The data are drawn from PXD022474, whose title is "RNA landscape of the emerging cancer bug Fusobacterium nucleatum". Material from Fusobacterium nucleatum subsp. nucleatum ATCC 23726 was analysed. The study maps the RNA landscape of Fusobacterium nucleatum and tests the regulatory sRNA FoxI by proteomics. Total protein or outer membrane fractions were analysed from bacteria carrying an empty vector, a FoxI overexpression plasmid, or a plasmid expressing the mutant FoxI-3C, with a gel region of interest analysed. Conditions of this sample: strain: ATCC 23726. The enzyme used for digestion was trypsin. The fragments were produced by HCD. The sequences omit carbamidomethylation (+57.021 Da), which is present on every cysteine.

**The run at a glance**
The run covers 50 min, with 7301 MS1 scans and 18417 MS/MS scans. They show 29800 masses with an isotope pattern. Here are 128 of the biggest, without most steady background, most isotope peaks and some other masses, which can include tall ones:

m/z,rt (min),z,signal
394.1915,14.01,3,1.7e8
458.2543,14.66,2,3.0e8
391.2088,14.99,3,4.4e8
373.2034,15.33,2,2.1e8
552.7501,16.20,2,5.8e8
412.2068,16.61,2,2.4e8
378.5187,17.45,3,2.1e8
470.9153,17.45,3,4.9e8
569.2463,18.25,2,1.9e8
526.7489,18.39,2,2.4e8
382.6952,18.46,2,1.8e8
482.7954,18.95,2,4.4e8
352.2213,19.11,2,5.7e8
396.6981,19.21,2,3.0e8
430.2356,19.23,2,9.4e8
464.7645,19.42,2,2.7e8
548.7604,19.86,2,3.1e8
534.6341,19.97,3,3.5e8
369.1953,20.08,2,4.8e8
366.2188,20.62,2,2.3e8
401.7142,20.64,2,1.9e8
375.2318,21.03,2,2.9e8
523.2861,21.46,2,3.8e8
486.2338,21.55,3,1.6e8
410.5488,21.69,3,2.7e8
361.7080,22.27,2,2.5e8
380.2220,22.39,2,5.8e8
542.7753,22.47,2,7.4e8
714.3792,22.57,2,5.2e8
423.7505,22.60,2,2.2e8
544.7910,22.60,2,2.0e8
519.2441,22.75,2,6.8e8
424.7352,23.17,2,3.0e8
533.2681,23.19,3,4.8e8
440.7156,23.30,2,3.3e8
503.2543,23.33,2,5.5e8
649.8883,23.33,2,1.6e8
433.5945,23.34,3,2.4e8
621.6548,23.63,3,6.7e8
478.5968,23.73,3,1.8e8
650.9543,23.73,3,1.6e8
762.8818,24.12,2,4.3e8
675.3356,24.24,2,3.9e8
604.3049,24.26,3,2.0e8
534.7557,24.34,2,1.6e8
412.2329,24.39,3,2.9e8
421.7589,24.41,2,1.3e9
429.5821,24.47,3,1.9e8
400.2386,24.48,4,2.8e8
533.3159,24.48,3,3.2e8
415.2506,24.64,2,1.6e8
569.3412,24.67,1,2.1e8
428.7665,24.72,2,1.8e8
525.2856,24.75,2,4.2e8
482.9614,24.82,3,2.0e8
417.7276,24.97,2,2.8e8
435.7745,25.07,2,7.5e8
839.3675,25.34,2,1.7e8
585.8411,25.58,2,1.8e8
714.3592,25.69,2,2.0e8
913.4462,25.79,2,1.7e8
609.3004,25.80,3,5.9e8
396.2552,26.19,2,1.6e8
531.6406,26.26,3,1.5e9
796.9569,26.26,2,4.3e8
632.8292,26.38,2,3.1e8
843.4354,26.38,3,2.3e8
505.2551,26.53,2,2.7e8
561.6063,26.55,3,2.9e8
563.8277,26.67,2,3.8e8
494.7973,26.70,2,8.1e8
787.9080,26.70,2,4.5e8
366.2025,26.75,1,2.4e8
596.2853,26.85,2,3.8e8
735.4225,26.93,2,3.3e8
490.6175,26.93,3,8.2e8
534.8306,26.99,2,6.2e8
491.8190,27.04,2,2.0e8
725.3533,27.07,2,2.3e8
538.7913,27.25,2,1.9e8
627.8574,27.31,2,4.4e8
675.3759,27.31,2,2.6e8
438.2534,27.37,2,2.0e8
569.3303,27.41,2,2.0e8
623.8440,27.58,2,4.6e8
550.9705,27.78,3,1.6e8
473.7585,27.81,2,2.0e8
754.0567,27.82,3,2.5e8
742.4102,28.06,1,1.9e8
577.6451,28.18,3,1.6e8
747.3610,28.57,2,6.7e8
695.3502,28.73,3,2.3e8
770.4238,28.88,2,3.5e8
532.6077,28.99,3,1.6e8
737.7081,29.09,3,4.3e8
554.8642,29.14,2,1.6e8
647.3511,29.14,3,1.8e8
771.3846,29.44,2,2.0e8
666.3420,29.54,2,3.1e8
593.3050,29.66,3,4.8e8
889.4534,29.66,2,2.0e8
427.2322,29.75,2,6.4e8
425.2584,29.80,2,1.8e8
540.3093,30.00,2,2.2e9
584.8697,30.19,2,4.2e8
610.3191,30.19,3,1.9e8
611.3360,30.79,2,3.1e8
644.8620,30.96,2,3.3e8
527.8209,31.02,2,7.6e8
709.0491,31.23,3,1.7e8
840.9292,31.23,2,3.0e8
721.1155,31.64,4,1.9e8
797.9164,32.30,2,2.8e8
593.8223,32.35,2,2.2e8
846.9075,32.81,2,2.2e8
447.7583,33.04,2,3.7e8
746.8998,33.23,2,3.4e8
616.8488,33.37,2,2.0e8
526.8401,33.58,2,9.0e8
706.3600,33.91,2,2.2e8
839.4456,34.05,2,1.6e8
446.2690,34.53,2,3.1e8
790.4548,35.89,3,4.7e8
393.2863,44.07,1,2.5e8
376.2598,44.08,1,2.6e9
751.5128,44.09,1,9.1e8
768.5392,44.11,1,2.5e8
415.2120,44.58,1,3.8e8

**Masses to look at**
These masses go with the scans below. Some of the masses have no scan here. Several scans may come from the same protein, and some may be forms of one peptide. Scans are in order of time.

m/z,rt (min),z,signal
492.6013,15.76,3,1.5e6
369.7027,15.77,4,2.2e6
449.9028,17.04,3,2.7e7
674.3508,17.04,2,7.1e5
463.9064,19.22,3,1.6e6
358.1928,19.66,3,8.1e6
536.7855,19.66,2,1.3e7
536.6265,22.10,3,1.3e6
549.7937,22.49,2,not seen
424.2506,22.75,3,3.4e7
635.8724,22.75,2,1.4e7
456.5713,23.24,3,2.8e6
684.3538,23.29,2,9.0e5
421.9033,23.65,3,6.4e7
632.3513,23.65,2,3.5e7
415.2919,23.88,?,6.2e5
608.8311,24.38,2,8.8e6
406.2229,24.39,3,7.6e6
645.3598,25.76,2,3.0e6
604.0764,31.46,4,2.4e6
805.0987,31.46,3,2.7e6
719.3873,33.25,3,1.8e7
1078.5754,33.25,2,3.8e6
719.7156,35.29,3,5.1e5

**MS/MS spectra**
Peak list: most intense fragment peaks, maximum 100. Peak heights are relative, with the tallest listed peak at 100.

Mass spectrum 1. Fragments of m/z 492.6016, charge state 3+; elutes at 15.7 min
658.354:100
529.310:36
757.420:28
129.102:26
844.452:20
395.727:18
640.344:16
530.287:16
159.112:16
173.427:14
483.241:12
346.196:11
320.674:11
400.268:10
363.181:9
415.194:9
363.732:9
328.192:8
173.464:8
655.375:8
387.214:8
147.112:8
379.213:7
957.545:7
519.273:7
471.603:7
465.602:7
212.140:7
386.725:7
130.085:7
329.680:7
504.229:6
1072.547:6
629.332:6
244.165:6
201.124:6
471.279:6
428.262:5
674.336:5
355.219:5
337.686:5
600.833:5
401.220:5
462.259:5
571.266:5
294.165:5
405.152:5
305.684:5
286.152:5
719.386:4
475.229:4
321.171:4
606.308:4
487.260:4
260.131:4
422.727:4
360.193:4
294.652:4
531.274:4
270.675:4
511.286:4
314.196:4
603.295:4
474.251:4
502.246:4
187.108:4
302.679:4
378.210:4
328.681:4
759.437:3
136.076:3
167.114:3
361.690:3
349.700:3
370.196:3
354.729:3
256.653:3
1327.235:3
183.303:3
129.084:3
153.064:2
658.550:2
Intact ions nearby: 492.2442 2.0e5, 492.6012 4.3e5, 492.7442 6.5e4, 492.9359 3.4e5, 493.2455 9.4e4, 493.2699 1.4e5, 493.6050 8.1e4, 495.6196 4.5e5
ID: KM(+15.99)KDLSVEERPK - 99%
Assigned peaks:
129.102	y1-H2O
130.085	y1-NH3
147.112	y1
159.112	int SV-CO
187.108	int SV
201.124	int LS
212.140	b2-CH4SO
244.165	y2
260.131	b4^2
286.152	int ER
320.674	y5-H2O^2
321.171	y5-NH3^2
329.680	y5^2
360.193	b6^2
379.213	y6^2
400.268	y3
401.220	b7-NH3^2
415.194	int EER
422.727	y7^2
474.251	b8^2
529.310	y4
600.833	y10^2
640.344	y5-H2O
655.375	b6-CH4SO
658.354	y5
719.386	b6
757.420	y6
844.452	y7
957.545	y8
1072.547	y9

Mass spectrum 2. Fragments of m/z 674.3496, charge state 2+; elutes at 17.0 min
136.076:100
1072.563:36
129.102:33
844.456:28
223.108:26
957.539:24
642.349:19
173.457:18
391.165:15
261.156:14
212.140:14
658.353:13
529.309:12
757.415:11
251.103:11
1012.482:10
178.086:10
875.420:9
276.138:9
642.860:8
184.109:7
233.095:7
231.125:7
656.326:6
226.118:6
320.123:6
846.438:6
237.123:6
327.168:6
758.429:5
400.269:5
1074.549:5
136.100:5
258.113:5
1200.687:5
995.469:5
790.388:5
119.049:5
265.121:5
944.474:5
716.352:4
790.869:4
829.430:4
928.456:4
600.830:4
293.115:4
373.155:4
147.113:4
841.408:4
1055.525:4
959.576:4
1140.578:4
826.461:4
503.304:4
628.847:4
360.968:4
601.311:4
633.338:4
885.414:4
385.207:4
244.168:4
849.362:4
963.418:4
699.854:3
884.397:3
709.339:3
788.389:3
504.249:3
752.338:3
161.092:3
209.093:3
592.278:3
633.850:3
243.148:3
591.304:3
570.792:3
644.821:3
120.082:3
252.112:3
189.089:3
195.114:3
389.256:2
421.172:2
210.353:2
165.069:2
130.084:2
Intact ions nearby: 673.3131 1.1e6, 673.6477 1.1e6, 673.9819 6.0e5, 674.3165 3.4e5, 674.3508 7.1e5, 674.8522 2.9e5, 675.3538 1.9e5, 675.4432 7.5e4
Against scan 1, the neutral mass is about 128.10 Da lighter. Shared peaks include scan 1's y3, y4, y5, y6, y7, y8, y9 and y10^2.
ID: M(+15.99)KDLSVEERPK - 99%
Assigned peaks:
129.102	y1-H2O
130.084	y1-NH3
147.113	y1
212.140	b2-CH4SO
244.168	y2
276.138	b2
327.168	b3-CH4SO
373.155	b3-H2O
391.165	b3
400.269	y3
504.249	b4
529.309	y4
600.830	y10^2
642.349	prec-CH4SO^2
658.353	y5
757.415	y6
844.456	y7
957.539	y8
1072.563	y9

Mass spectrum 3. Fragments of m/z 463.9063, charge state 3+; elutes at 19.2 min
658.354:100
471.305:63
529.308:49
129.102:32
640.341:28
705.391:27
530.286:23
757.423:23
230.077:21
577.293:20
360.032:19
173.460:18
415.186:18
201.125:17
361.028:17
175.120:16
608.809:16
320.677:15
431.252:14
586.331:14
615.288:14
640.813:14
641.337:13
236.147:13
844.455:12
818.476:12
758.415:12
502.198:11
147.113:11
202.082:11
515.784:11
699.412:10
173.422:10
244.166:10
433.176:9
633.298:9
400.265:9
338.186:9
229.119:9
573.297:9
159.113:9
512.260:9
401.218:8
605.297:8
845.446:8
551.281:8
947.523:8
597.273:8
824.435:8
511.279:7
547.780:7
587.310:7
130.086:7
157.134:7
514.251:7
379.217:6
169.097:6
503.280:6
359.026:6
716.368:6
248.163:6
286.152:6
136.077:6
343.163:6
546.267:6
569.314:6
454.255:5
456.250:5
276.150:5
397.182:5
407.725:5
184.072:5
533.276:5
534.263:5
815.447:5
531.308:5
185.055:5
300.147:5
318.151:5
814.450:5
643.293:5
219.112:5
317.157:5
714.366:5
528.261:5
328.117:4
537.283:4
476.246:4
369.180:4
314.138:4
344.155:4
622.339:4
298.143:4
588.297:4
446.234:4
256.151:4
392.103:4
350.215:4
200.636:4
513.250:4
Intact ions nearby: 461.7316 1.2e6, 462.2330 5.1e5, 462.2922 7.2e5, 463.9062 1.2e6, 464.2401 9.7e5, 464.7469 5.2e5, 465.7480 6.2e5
Against scan 2, this peptide measures about 42.01 Da heavier. The peaks in common include that scan's y1, y2, y3, y4, y5, y6 and y7. Shifted by that mass: scan 2's b2 to 318.151, b3 to 433.176, b4 to 546.267.
ID: (+42.01)-M(+15.99)KDLSVEERPK - 85%
Assigned peaks:
129.102	y1-H2O
130.086	y1-NH3
147.113	y1
200.636	y3^2
244.166	y2
256.151	y4-H2O^2
318.151	b2
320.677	y5-H2O^2
369.180	b3-CH4SO
379.217	y6^2
400.265	y3
433.176	b3
529.308	y4
546.267	b4
605.297	a5
615.288	b5-H2O
633.298	b5
640.341	y5-H2O
641.337	y5-NH3
658.354	y5
757.423	y6
844.455	y7

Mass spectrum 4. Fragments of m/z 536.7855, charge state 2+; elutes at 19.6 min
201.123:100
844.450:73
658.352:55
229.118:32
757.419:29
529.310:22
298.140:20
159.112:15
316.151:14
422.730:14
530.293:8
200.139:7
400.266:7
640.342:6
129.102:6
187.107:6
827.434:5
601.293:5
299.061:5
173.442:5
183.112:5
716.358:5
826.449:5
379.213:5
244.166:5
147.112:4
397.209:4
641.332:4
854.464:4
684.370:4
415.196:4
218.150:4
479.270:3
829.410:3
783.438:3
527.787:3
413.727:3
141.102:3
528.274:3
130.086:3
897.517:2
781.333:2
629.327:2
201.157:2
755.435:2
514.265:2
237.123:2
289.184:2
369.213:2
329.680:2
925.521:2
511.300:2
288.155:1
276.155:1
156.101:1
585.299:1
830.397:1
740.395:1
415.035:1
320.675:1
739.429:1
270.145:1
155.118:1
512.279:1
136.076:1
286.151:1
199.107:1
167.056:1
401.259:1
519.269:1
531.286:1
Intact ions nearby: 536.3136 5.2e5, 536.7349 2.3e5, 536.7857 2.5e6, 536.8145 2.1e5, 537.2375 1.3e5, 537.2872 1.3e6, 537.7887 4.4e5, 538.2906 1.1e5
Against scan 2, the neutral mass is about 275.13 Da lighter. The peaks in common include that scan's y1, y2, y3, y4, y5, y6 and y7. Moved by the same mass: that scan's b4 to 229.118 (b2 here).
ID: DLSVEERPK - 99%
Assigned peaks:
129.102	y1-H2O
130.086	y1-NH3
147.112	y1
159.112	int SV-CO
187.107	int SV
201.123	a2
229.118	b2
244.166	y2
286.151	int ER
288.155	a3
298.140	b3-H2O
316.151	b3
320.675	y5-H2O^2
329.680	y5^2
379.213	y6^2
397.209	b4-H2O
400.266	y3
413.727	y7-H2O^2
415.196	int EER
422.730	y7^2
479.270	y8^2
511.300	y4-H2O
512.279	y4-NH3
514.265	int VEER
528.274	prec-NH3^2
529.310	y4
640.342	y5-H2O
658.352	y5
740.395	y6-NH3
757.419	y6
826.449	y7-H2O
829.410	b7
844.450	y7

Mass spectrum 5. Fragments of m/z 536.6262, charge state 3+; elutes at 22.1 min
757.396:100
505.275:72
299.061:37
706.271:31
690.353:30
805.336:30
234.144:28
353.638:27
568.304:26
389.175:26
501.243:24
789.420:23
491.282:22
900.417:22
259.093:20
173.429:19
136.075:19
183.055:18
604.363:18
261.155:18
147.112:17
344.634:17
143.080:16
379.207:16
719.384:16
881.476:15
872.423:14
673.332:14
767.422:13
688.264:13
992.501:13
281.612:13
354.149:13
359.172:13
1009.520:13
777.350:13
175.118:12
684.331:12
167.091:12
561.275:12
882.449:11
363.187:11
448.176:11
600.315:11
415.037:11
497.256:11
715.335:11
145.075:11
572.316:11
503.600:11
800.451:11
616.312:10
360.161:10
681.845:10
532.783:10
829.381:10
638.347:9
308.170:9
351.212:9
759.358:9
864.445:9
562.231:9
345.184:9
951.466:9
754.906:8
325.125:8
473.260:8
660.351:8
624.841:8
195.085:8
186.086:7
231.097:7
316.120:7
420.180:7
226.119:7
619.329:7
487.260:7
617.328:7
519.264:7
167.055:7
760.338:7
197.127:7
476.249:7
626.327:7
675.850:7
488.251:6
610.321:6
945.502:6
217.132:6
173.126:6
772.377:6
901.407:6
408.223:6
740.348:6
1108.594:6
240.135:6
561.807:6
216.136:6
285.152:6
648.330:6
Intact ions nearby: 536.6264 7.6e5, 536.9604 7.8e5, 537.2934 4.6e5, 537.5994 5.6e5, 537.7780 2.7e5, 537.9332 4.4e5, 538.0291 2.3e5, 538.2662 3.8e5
ID: VKEEIQNYIKESK - 99%
Assigned peaks:
136.075	imm. Y
147.112	y1
216.136	y2-H2O
234.144	y2
363.187	y3
491.282	y4
503.600	y12^3
505.275	y8^2
561.807	y9^2
604.363	y5
617.328	y10-H2O^2
626.327	y10^2
681.845	y11-H2O^2
754.906	y12^2
767.422	y6
864.445	y7-NH3
881.476	y7
992.501	y8-NH3
1009.520	y8

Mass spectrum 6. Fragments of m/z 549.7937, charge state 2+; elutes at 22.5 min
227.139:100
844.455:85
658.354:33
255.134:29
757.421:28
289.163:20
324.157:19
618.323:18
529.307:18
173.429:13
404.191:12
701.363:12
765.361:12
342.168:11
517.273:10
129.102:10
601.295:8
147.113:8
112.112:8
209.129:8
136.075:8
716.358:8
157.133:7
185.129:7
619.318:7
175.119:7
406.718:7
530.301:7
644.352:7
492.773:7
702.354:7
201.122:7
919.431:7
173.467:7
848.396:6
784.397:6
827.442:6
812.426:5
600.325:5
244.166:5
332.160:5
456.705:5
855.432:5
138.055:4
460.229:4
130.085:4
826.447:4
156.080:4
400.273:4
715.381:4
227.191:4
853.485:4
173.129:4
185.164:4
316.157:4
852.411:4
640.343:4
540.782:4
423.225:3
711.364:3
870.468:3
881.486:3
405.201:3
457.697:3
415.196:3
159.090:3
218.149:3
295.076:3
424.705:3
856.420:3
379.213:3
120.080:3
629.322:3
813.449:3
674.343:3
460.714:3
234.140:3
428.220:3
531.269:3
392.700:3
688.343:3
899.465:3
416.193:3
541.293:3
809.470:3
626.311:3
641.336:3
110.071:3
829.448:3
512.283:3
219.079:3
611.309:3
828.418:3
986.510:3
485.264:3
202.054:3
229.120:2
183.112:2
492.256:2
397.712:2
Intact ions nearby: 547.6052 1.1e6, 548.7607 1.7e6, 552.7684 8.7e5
Relative to scan 4, this peptide measures about 26.02 Da heavier. Shared peaks include that scan's y1, y2, y3, y4, y5, y6, y6^2 and y7. Shifted by that mass: scan 4's b2 to 255.134, b3 to 342.168, b7 to 855.432.
ID: (+26.02)-DLSVEERPK - 80%
Assigned peaks:
129.102	y1-H2O
130.085	y1-NH3
147.113	y1
173.129	int LS-CO
183.112	int LS-H2O
201.122	int LS
227.139	a2
229.120	int VE
244.166	y2
255.134	b2
324.157	b3-H2O
342.168	b3
379.213	y6^2
400.273	y3
415.196	int EER
423.225	b4-H2O
428.220	b7^2
512.283	y4-NH3
529.307	y4
540.782	prec-H2O^2
640.343	y5-H2O
641.336	y5-NH3
658.354	y5
757.421	y6
826.447	y7-H2O
827.442	y7-NH3
844.455	y7
855.432	b7

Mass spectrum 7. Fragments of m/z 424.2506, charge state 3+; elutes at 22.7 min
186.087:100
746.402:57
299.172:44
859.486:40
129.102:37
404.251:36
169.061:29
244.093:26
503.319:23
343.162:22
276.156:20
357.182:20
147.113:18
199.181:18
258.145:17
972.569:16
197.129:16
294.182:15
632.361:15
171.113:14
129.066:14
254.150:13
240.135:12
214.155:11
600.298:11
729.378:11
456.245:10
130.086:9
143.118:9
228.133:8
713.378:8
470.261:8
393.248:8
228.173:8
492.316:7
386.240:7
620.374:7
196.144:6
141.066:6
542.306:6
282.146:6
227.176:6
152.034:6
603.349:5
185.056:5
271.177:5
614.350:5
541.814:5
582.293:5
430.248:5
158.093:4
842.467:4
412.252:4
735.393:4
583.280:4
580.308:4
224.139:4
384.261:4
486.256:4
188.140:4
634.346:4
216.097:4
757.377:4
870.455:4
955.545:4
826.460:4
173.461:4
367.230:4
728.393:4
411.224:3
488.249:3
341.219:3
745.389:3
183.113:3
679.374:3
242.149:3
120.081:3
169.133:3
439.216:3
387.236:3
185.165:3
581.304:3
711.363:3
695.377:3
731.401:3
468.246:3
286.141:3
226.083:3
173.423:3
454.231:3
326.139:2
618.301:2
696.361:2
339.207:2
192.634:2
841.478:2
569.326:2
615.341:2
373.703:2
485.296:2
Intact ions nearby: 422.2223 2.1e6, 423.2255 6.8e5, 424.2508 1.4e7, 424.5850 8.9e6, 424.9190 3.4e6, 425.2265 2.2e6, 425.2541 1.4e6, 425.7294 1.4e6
ID: IGQIINEVKEK - 99%
Assigned peaks:
129.102	y1-H2O
130.086	y1-NH3
143.118	a2
147.113	y1
158.093	int GQ-CO
171.113	b2
186.087	int GQ
199.181	int II-CO
214.155	int QI-CO
216.097	int NE-CO
226.083	int NE-H2O
227.176	int II
228.133	int IN
242.149	int QI
244.093	int NE
258.145	y2-H2O
271.177	a3
276.156	y2
282.146	b3-NH3
299.172	b3
341.219	int IIN
343.162	int NEV
373.703	y6^2
384.261	a4
386.240	y3-H2O
404.251	y3
412.252	b4
430.248	y7^2
456.245	int INEV
470.261	int IINE
486.256	int EVKE
503.319	y4
541.814	y9-H2O^2
542.306	y9-NH3^2
614.350	y5-H2O
615.341	y5-NH3
632.361	y5
728.393	y6-H2O
729.378	y6-NH3
746.402	y6
841.478	y7-H2O
842.467	y7-NH3
859.486	y7
955.545	y8-NH3
972.569	y8

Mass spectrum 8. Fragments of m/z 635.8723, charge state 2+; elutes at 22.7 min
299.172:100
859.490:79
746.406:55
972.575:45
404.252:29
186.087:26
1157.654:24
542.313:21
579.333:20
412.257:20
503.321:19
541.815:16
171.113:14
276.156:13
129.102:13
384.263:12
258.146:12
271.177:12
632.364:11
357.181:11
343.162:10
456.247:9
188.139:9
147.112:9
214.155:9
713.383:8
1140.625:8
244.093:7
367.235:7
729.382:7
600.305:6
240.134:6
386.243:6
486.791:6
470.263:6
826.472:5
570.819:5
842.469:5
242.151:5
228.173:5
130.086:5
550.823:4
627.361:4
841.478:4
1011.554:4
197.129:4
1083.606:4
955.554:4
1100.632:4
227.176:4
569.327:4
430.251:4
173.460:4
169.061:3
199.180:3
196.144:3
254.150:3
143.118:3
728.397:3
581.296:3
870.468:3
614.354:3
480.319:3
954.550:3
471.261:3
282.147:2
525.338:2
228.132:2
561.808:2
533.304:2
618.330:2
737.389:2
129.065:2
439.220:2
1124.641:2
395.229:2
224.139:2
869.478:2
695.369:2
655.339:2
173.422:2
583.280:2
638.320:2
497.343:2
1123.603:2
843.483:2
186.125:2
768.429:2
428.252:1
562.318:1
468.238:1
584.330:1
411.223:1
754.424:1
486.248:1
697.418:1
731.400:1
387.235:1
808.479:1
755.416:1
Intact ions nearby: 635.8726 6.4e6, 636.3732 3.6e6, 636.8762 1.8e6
The same neutral mass as scan 7, at another charge and at about the same time. Recurring here: that scan's y2, y3, y4, y5, y6, y7, y7^2 and y8.
ID: IGQIINEVKEK - 99%
Assigned peaks:
129.102	y1-H2O
130.086	y1-NH3
143.118	a2
147.112	y1
171.113	b2
186.087	int GQ
199.180	int II-CO
214.155	int QI-CO
227.176	int II
228.173	int VK
242.151	int QI
244.093	int NE
258.146	y2-H2O
271.177	a3
276.156	y2
282.147	b3-NH3
299.172	b3
343.162	int NEV
384.263	a4
386.243	y3-H2O
395.229	b4-NH3
404.252	y3
412.257	b4
430.251	y7^2
456.247	int INEV
470.263	int IINE
471.261	int NEVK
486.791	y8^2
497.343	a5
503.321	y4
525.338	b5
541.815	y9-H2O^2
542.313	y9-NH3^2
550.823	y9^2
570.819	y10-NH3^2
579.333	y10^2
614.354	y5-H2O
627.361	prec-NH3^2
632.364	y5
728.397	y6-H2O
729.382	y6-NH3
746.406	y6
768.429	b7
841.478	y7-H2O
842.469	y7-NH3
859.490	y7
955.554	y8-NH3
972.575	y8
1083.606	y9-NH3
1100.632	y9
1124.641	b10
1140.625	y10-NH3
1157.654	y10

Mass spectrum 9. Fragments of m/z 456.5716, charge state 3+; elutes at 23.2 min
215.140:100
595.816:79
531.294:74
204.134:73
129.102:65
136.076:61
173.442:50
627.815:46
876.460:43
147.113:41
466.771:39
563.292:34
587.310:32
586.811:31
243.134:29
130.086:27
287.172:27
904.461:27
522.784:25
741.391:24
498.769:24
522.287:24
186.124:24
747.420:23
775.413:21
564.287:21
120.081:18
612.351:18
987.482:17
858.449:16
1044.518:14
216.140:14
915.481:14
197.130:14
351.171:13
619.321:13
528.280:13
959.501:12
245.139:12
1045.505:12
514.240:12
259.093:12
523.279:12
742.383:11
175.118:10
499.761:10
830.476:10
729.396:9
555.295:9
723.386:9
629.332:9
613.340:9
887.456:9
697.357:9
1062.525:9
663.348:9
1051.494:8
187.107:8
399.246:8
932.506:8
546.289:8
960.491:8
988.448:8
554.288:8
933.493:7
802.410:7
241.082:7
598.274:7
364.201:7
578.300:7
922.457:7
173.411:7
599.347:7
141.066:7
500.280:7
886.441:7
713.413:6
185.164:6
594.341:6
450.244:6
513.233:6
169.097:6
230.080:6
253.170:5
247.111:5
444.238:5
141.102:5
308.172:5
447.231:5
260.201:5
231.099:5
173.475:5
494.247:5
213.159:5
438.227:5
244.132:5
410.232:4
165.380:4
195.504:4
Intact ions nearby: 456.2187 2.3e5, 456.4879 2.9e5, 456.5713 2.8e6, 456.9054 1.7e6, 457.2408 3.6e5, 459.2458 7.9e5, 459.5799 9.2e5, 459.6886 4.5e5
ID: LEEIRVNYM(+15.99)GK - 99%
Assigned peaks:
129.102	y1-H2O
130.086	y1-NH3
136.076	imm. Y
147.113	y1
186.124	y2-H2O
187.107	y2-NH3
204.134	y2
215.140	a2
243.134	b2
287.172	y3-CH4SO
351.171	y3
466.771	y8-CH4SO^2
498.769	y8^2
514.240	y4
528.280	int EEIR
531.294	y9-CH4SO^2
554.288	y9-H2O^2
563.292	y9^2
595.816	y10-CH4SO^2
627.815	y10^2
663.348	y6-CH4SO

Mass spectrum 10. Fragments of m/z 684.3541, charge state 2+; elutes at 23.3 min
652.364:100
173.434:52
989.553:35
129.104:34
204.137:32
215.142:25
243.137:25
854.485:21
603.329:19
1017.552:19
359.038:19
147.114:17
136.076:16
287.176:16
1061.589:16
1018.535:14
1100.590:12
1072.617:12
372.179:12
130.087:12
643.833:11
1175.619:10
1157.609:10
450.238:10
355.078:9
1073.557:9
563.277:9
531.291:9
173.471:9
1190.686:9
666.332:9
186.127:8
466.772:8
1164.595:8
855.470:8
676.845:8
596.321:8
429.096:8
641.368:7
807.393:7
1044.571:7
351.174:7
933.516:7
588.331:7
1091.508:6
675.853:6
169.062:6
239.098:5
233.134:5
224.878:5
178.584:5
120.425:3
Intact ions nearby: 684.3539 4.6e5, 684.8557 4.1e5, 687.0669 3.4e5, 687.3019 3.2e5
Same neutral mass as scan 9, at another charge and at about the same time. The peaks in common include that scan's b2, y1, y2 and y3.
ID: LEEIRVNYM(+15.99)GK - 99%
Assigned peaks:
129.104	y1-H2O
130.087	y1-NH3
136.076	imm. Y
147.114	y1
186.127	y2-H2O
204.137	y2
215.142	a2
243.137	b2
287.176	y3-CH4SO
351.174	y3
372.179	b3
450.238	y4-CH4SO
641.368	b5
652.364	prec-CH4SO^2
675.853	prec-NH3^2
854.485	b7
989.553	a8
1017.552	b8
1061.589	y9-CH4SO
1100.590	b9-CH4SO
1157.609	b10-CH4SO
1164.595	b9

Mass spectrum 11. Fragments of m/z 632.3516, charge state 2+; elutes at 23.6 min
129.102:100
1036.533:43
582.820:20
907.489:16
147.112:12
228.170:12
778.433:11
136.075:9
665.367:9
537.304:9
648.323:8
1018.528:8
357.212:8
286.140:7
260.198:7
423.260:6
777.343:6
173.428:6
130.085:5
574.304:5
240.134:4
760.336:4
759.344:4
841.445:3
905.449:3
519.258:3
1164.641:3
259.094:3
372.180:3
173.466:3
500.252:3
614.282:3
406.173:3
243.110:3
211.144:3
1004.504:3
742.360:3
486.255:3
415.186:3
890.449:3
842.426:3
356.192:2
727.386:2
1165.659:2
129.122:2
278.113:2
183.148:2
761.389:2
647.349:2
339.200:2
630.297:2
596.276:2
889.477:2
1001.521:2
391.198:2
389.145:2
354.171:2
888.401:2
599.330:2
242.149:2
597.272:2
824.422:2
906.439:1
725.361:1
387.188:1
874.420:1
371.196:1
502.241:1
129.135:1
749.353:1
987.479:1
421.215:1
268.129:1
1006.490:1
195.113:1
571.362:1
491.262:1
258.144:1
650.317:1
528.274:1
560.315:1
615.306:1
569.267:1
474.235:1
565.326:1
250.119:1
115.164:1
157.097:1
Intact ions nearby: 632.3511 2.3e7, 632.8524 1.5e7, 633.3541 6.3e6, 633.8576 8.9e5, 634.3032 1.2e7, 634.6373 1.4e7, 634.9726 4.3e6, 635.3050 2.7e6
Compared with scan 5, this peptide measures about 344.17 Da lighter. Recurring here: scan 5's y1. Shifted by that mass, divided by the ion's charge: that scan's y5 to 260.198 (y2 here), y6 to 423.260 (y3 here), y7 to 537.304 (y4 here), y8 to 665.367 (y5 here), y12^2 to 582.820 (y9^2 here).
ID: VKEEIQNYIK - 99%
Assigned peaks:
129.102	y1-H2O
130.085	y1-NH3
136.075	imm. Y
147.112	y1
211.144	b2-NH3
228.170	b2
240.134	int KE-H2O
242.149	int IQ
243.110	int QN
250.119	int NY-CO
258.144	int KE
259.094	int EE
260.198	y2
278.113	int NY
339.200	b3-H2O
356.192	int IQN
357.212	b3
372.180	int EEI
387.188	int KEE
391.198	int NYI
406.173	int QNY
423.260	y3
486.255	b4
519.258	int IQNY
537.304	y4
574.304	y9-NH3^2
582.820	y9^2
599.330	b5
648.323	y5-NH3
665.367	y5
727.386	b6
778.433	y6
824.422	b7-NH3
841.445	b7
889.477	y7-H2O
890.449	y7-NH3
907.489	y7
987.479	b8-NH3
1004.504	b8
1018.528	y8-H2O
1036.533	y8
1164.641	y9

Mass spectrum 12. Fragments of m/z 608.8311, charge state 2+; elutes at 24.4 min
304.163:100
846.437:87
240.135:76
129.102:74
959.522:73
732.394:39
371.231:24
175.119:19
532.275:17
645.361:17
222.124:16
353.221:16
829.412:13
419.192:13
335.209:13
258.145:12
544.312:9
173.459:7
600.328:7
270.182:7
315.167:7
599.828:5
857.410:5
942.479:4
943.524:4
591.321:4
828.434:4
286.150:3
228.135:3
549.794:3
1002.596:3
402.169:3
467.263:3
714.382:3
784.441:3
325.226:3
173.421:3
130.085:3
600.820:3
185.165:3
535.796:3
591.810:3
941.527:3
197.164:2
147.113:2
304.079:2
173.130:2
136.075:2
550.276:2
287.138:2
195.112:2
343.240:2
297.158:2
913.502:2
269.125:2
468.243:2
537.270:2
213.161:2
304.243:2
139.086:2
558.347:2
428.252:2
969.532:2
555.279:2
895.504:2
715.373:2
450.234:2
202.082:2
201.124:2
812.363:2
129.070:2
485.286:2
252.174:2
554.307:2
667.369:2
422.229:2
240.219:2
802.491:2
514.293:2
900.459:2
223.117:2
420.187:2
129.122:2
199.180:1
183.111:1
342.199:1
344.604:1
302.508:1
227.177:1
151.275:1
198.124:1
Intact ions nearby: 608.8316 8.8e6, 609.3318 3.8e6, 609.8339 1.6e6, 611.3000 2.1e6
ID: EKINSLLDER - 99%
Assigned peaks:
173.130	int SL-CO
175.119	y1
199.180	int LL-CO
201.124	int SL
202.082	int NS
227.177	int LL
228.135	int IN
240.135	b2-H2O
258.145	b2
286.150	y2-H2O
287.138	y2-NH3
297.158	int INS-H2O
304.163	y2
315.167	int INS
343.240	a3
353.221	b3-H2O
371.231	b3
402.169	y3-NH3
419.192	y3
428.252	int INSL
467.263	b4-H2O
468.243	b4-NH3
532.275	y4
535.796	y9-NH3^2
544.312	y9^2
555.279	b5-NH3
599.828	prec-H2O^2
600.328	prec-NH3^2
645.361	y5
714.382	y6-H2O
715.373	y6-NH3
732.394	y6
828.434	y7-H2O
829.412	y7-NH3
846.437	y7
895.504	b8-H2O
913.502	b8
959.522	y8

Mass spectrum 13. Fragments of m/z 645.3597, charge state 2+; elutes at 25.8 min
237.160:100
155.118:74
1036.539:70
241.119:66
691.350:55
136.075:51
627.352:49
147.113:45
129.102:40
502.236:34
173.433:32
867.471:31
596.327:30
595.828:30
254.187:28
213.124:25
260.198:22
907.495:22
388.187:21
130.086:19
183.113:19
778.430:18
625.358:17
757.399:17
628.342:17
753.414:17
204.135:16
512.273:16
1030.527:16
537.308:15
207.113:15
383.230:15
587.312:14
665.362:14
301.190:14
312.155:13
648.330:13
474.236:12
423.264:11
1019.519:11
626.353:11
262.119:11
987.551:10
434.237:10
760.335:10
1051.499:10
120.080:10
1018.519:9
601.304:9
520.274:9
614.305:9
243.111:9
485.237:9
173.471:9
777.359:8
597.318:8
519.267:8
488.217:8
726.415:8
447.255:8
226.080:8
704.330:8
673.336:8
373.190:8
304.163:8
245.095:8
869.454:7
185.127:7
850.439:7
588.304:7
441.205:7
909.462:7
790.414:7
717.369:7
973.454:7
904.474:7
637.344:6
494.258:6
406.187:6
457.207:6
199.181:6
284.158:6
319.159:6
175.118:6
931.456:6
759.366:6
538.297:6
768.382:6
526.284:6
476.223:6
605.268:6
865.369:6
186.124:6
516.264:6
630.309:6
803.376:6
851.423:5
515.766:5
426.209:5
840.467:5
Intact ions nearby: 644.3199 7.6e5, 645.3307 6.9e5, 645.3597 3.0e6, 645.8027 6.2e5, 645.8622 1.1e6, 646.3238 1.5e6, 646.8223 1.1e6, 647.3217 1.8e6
Relative to scan 11, this peptide measures about 26.02 Da heavier. The peaks in common include that scan's y1, y2, y3, y4, y5, y7 and y8. Moved by the same mass: scan 11's b2 to 254.187, b3 to 383.230, b4 to 512.273, b5 to 625.358, b6 to 753.414.
ID: (+26.02)-VKEEIQNYIK - 80%
Assigned peaks:
129.102	y1-H2O
130.086	y1-NH3
136.075	imm. Y
147.113	y1
237.160	b2-NH3
254.187	b2
260.198	y2
383.230	b3
423.264	y3
434.237	b7^2
485.237	int EIQN
494.258	b4-H2O
512.273	b4
515.766	b8^2
516.264	b8^2 13C
520.274	y4-NH3
537.308	y4
625.358	b5
648.330	y5-NH3
665.362	y5
753.414	b6
850.439	b7-NH3
867.471	b7
907.495	y7
1018.519	y8-H2O
1019.519	y8-NH3
1030.527	b8
1036.539	y8

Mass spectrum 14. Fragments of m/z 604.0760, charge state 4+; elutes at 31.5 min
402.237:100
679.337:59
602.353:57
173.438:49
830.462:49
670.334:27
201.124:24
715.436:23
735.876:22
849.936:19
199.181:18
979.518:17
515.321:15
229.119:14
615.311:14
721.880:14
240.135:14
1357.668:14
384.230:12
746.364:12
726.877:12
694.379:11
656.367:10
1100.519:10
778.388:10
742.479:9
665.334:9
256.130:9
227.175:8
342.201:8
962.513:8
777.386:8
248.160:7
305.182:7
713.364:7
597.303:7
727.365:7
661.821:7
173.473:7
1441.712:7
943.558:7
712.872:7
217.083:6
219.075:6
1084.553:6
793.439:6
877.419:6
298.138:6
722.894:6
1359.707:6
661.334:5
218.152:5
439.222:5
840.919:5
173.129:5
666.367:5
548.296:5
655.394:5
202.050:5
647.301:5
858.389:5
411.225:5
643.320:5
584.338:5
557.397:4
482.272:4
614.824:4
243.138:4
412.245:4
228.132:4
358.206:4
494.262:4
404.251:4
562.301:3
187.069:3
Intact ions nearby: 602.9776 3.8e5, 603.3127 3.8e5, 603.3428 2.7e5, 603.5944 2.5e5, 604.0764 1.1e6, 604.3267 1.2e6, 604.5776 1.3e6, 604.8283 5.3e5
ID: EKELNERLESEIIDISLPGTK - 99%
Assigned peaks:
173.129	int IS-CO
199.181	int II-CO
201.124	int IS
217.083	int ES
227.175	int II
229.119	int ID
240.135	b2-H2O
248.160	y2
256.130	int PGT
305.182	y3
384.230	y4-H2O
402.237	y4
482.272	b4-H2O
515.321	y5
562.301	b9-H2O^2
584.338	y6-H2O
602.353	y6
614.824	b10^2
670.334	b11-H2O^2
679.337	b11^2
715.436	y7
726.877	b12-H2O^2
727.365	b12-NH3^2
735.876	b12^2
830.462	y8
840.919	b14-H2O^2
849.936	b14^2
943.558	y9
1357.668	b11

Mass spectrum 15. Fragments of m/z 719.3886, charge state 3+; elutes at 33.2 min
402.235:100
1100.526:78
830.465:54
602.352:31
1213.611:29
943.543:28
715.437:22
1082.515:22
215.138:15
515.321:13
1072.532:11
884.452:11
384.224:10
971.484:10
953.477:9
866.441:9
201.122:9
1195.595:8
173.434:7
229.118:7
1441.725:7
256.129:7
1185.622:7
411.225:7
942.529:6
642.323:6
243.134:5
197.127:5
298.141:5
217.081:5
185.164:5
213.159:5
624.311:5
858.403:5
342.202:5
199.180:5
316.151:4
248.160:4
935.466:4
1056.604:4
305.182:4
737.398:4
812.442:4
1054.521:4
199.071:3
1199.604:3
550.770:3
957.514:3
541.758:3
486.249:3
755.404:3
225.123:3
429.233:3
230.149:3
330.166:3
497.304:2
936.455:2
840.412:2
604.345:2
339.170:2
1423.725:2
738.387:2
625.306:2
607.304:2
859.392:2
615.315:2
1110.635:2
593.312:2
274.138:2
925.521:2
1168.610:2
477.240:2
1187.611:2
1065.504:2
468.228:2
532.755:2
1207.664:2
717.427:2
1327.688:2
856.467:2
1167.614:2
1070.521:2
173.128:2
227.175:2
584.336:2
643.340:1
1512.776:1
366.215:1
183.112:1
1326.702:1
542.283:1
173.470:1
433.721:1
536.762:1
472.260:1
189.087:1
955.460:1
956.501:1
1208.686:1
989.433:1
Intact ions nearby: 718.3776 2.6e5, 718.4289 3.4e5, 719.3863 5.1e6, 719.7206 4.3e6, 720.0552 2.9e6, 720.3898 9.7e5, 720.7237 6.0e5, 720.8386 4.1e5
Relative to scan 14, the neutral mass is about 257.13 Da lighter. Recurring here: that scan's y2, y3, y4, y5, y6, y7, y8 and y9. Shifted by that mass, divided by the ion's charge: that scan's b10^2 to 486.249 (b8^2 here), b11 to 1100.526 (b9 here), b11^2 to 550.770 (b9^2 here), b12^2 to 607.304 (b10^2 here).
ID: ELNERLESEIIDISLPGTK - 99%
Assigned peaks:
173.128	int IS-CO
183.112	int IS-H2O
189.087	int ES-CO
199.071	int ES-H2O
199.180	int II-CO
201.122	int IS
215.138	a2
217.081	int ES
225.123	b2-H2O
227.175	int II
229.118	int ID
230.149	y2-H2O
243.134	b2
248.160	y2
256.129	int PGT
298.141	int DIS-H2O
305.182	y3
316.151	int DIS
330.166	int LES
339.170	b3-H2O
342.202	int IID
384.224	y4-H2O
402.235	y4
429.233	int IDIS
433.721	b7-H2O^2
477.240	b8-H2O^2
486.249	b8^2
497.304	y5-H2O
515.321	y5
541.758	b9-H2O^2
550.770	b9^2
584.336	y6-H2O
602.352	y6
607.304	b10^2
624.311	b5-H2O
642.323	b5
715.437	y7
737.398	b6-H2O
738.387	b6-NH3
755.404	b6
830.465	y8
866.441	b7-H2O
884.452	b7
943.543	y9
953.477	b8-H2O
957.514	y17^2
971.484	b8
1072.532	a9
1082.515	b9-H2O
1100.526	b9
1185.622	a10
1195.595	b10-H2O
1213.611	b10
1326.702	b11
1423.725	b12-H2O
1441.725	b12

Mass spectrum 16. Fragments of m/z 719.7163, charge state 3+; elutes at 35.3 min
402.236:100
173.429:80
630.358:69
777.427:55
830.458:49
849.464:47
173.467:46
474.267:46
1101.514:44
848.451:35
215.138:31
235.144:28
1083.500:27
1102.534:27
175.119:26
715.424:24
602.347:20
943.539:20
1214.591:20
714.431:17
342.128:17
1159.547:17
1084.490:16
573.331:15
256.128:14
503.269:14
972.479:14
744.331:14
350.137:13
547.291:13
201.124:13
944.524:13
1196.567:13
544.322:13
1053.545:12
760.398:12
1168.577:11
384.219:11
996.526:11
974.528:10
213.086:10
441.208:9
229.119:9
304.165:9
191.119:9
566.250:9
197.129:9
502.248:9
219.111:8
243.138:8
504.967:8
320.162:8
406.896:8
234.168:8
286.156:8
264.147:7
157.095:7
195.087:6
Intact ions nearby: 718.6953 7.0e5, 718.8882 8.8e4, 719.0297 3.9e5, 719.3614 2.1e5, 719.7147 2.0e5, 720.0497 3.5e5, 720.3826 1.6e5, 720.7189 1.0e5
Compared with scan 15, this peptide measures about 0.98 Da heavier. Shared peaks include scan 15's b2, y4, y6, y7, y8 and y9. Shifted by that mass: that scan's b8 to 972.479, b9 to 1101.514, b10 to 1214.591.
ID: ELN(+0.98)ERLESEIIDISLPGTK - 80%
Assigned peaks:
215.138	a2
243.138	b2
256.128	int PGT
384.219	y4-H2O
402.236	y4
602.347	y6
715.424	y7
830.458	y8
943.539	y9
972.479	b8
1083.500	b9-H2O
1084.490	b9-NH3
1101.514	b9
1196.567	b10-H2O
1214.591	b10

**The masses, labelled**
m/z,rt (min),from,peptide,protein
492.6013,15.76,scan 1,KM(+15.99)KDLSVEERPK,pheS
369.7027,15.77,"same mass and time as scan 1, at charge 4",KM(+15.99)KDLSVEERPK,pheS
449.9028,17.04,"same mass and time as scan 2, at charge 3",M(+15.99)KDLSVEERPK,pheS
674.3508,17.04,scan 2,M(+15.99)KDLSVEERPK,pheS
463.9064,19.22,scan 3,(+42.01)-M(+15.99)KDLSVEERPK,pheS
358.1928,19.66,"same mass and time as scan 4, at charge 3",DLSVEERPK,pheS
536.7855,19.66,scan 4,DLSVEERPK,pheS
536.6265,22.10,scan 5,VKEEIQNYIKESK,a variant or close relative of pheS
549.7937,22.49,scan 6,(+26.02)-DLSVEERPK (uncertain),"pheS, if the peptide is right"
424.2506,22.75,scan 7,IGQIINEVKEK,pheS
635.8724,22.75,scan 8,IGQIINEVKEK,pheS
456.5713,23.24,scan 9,LEEIRVNYM(+15.99)GK,pheS
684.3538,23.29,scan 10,LEEIRVNYM(+15.99)GK,pheS
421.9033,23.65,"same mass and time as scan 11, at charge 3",VKEEIQNYIK,a variant or close relative of pheS
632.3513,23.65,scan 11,VKEEIQNYIK,a variant or close relative of pheS
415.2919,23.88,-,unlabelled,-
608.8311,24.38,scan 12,EKINSLLDER,pheS
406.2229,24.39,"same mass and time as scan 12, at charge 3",EKINSLLDER,pheS
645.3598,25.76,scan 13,(+26.02)-VKEEIQNYIK (uncertain),"a variant or close relative of pheS, if the peptide is right"
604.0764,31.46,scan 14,EKELNERLESEIIDISLPGTK,pheS
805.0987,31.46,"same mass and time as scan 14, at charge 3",EKELNERLESEIIDISLPGTK,pheS
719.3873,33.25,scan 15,ELNERLESEIIDISLPGTK,pheS
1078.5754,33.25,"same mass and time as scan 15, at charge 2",ELNERLESEIIDISLPGTK,pheS
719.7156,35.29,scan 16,ELN(+0.98)ERLESEIIDISLPGTK (uncertain),"pheS, if the peptide is right"

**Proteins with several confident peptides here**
- Scans 1, 2, 3, 4, 5, 7, 8, 9, 10, 11, 12, 14 and 15: 10 peptides of Phenylalanine--tRNA ligase alpha subunit (pheS, Q8RHB4) or of its close relatives. Scans 6, 13 and 16 may belong here too.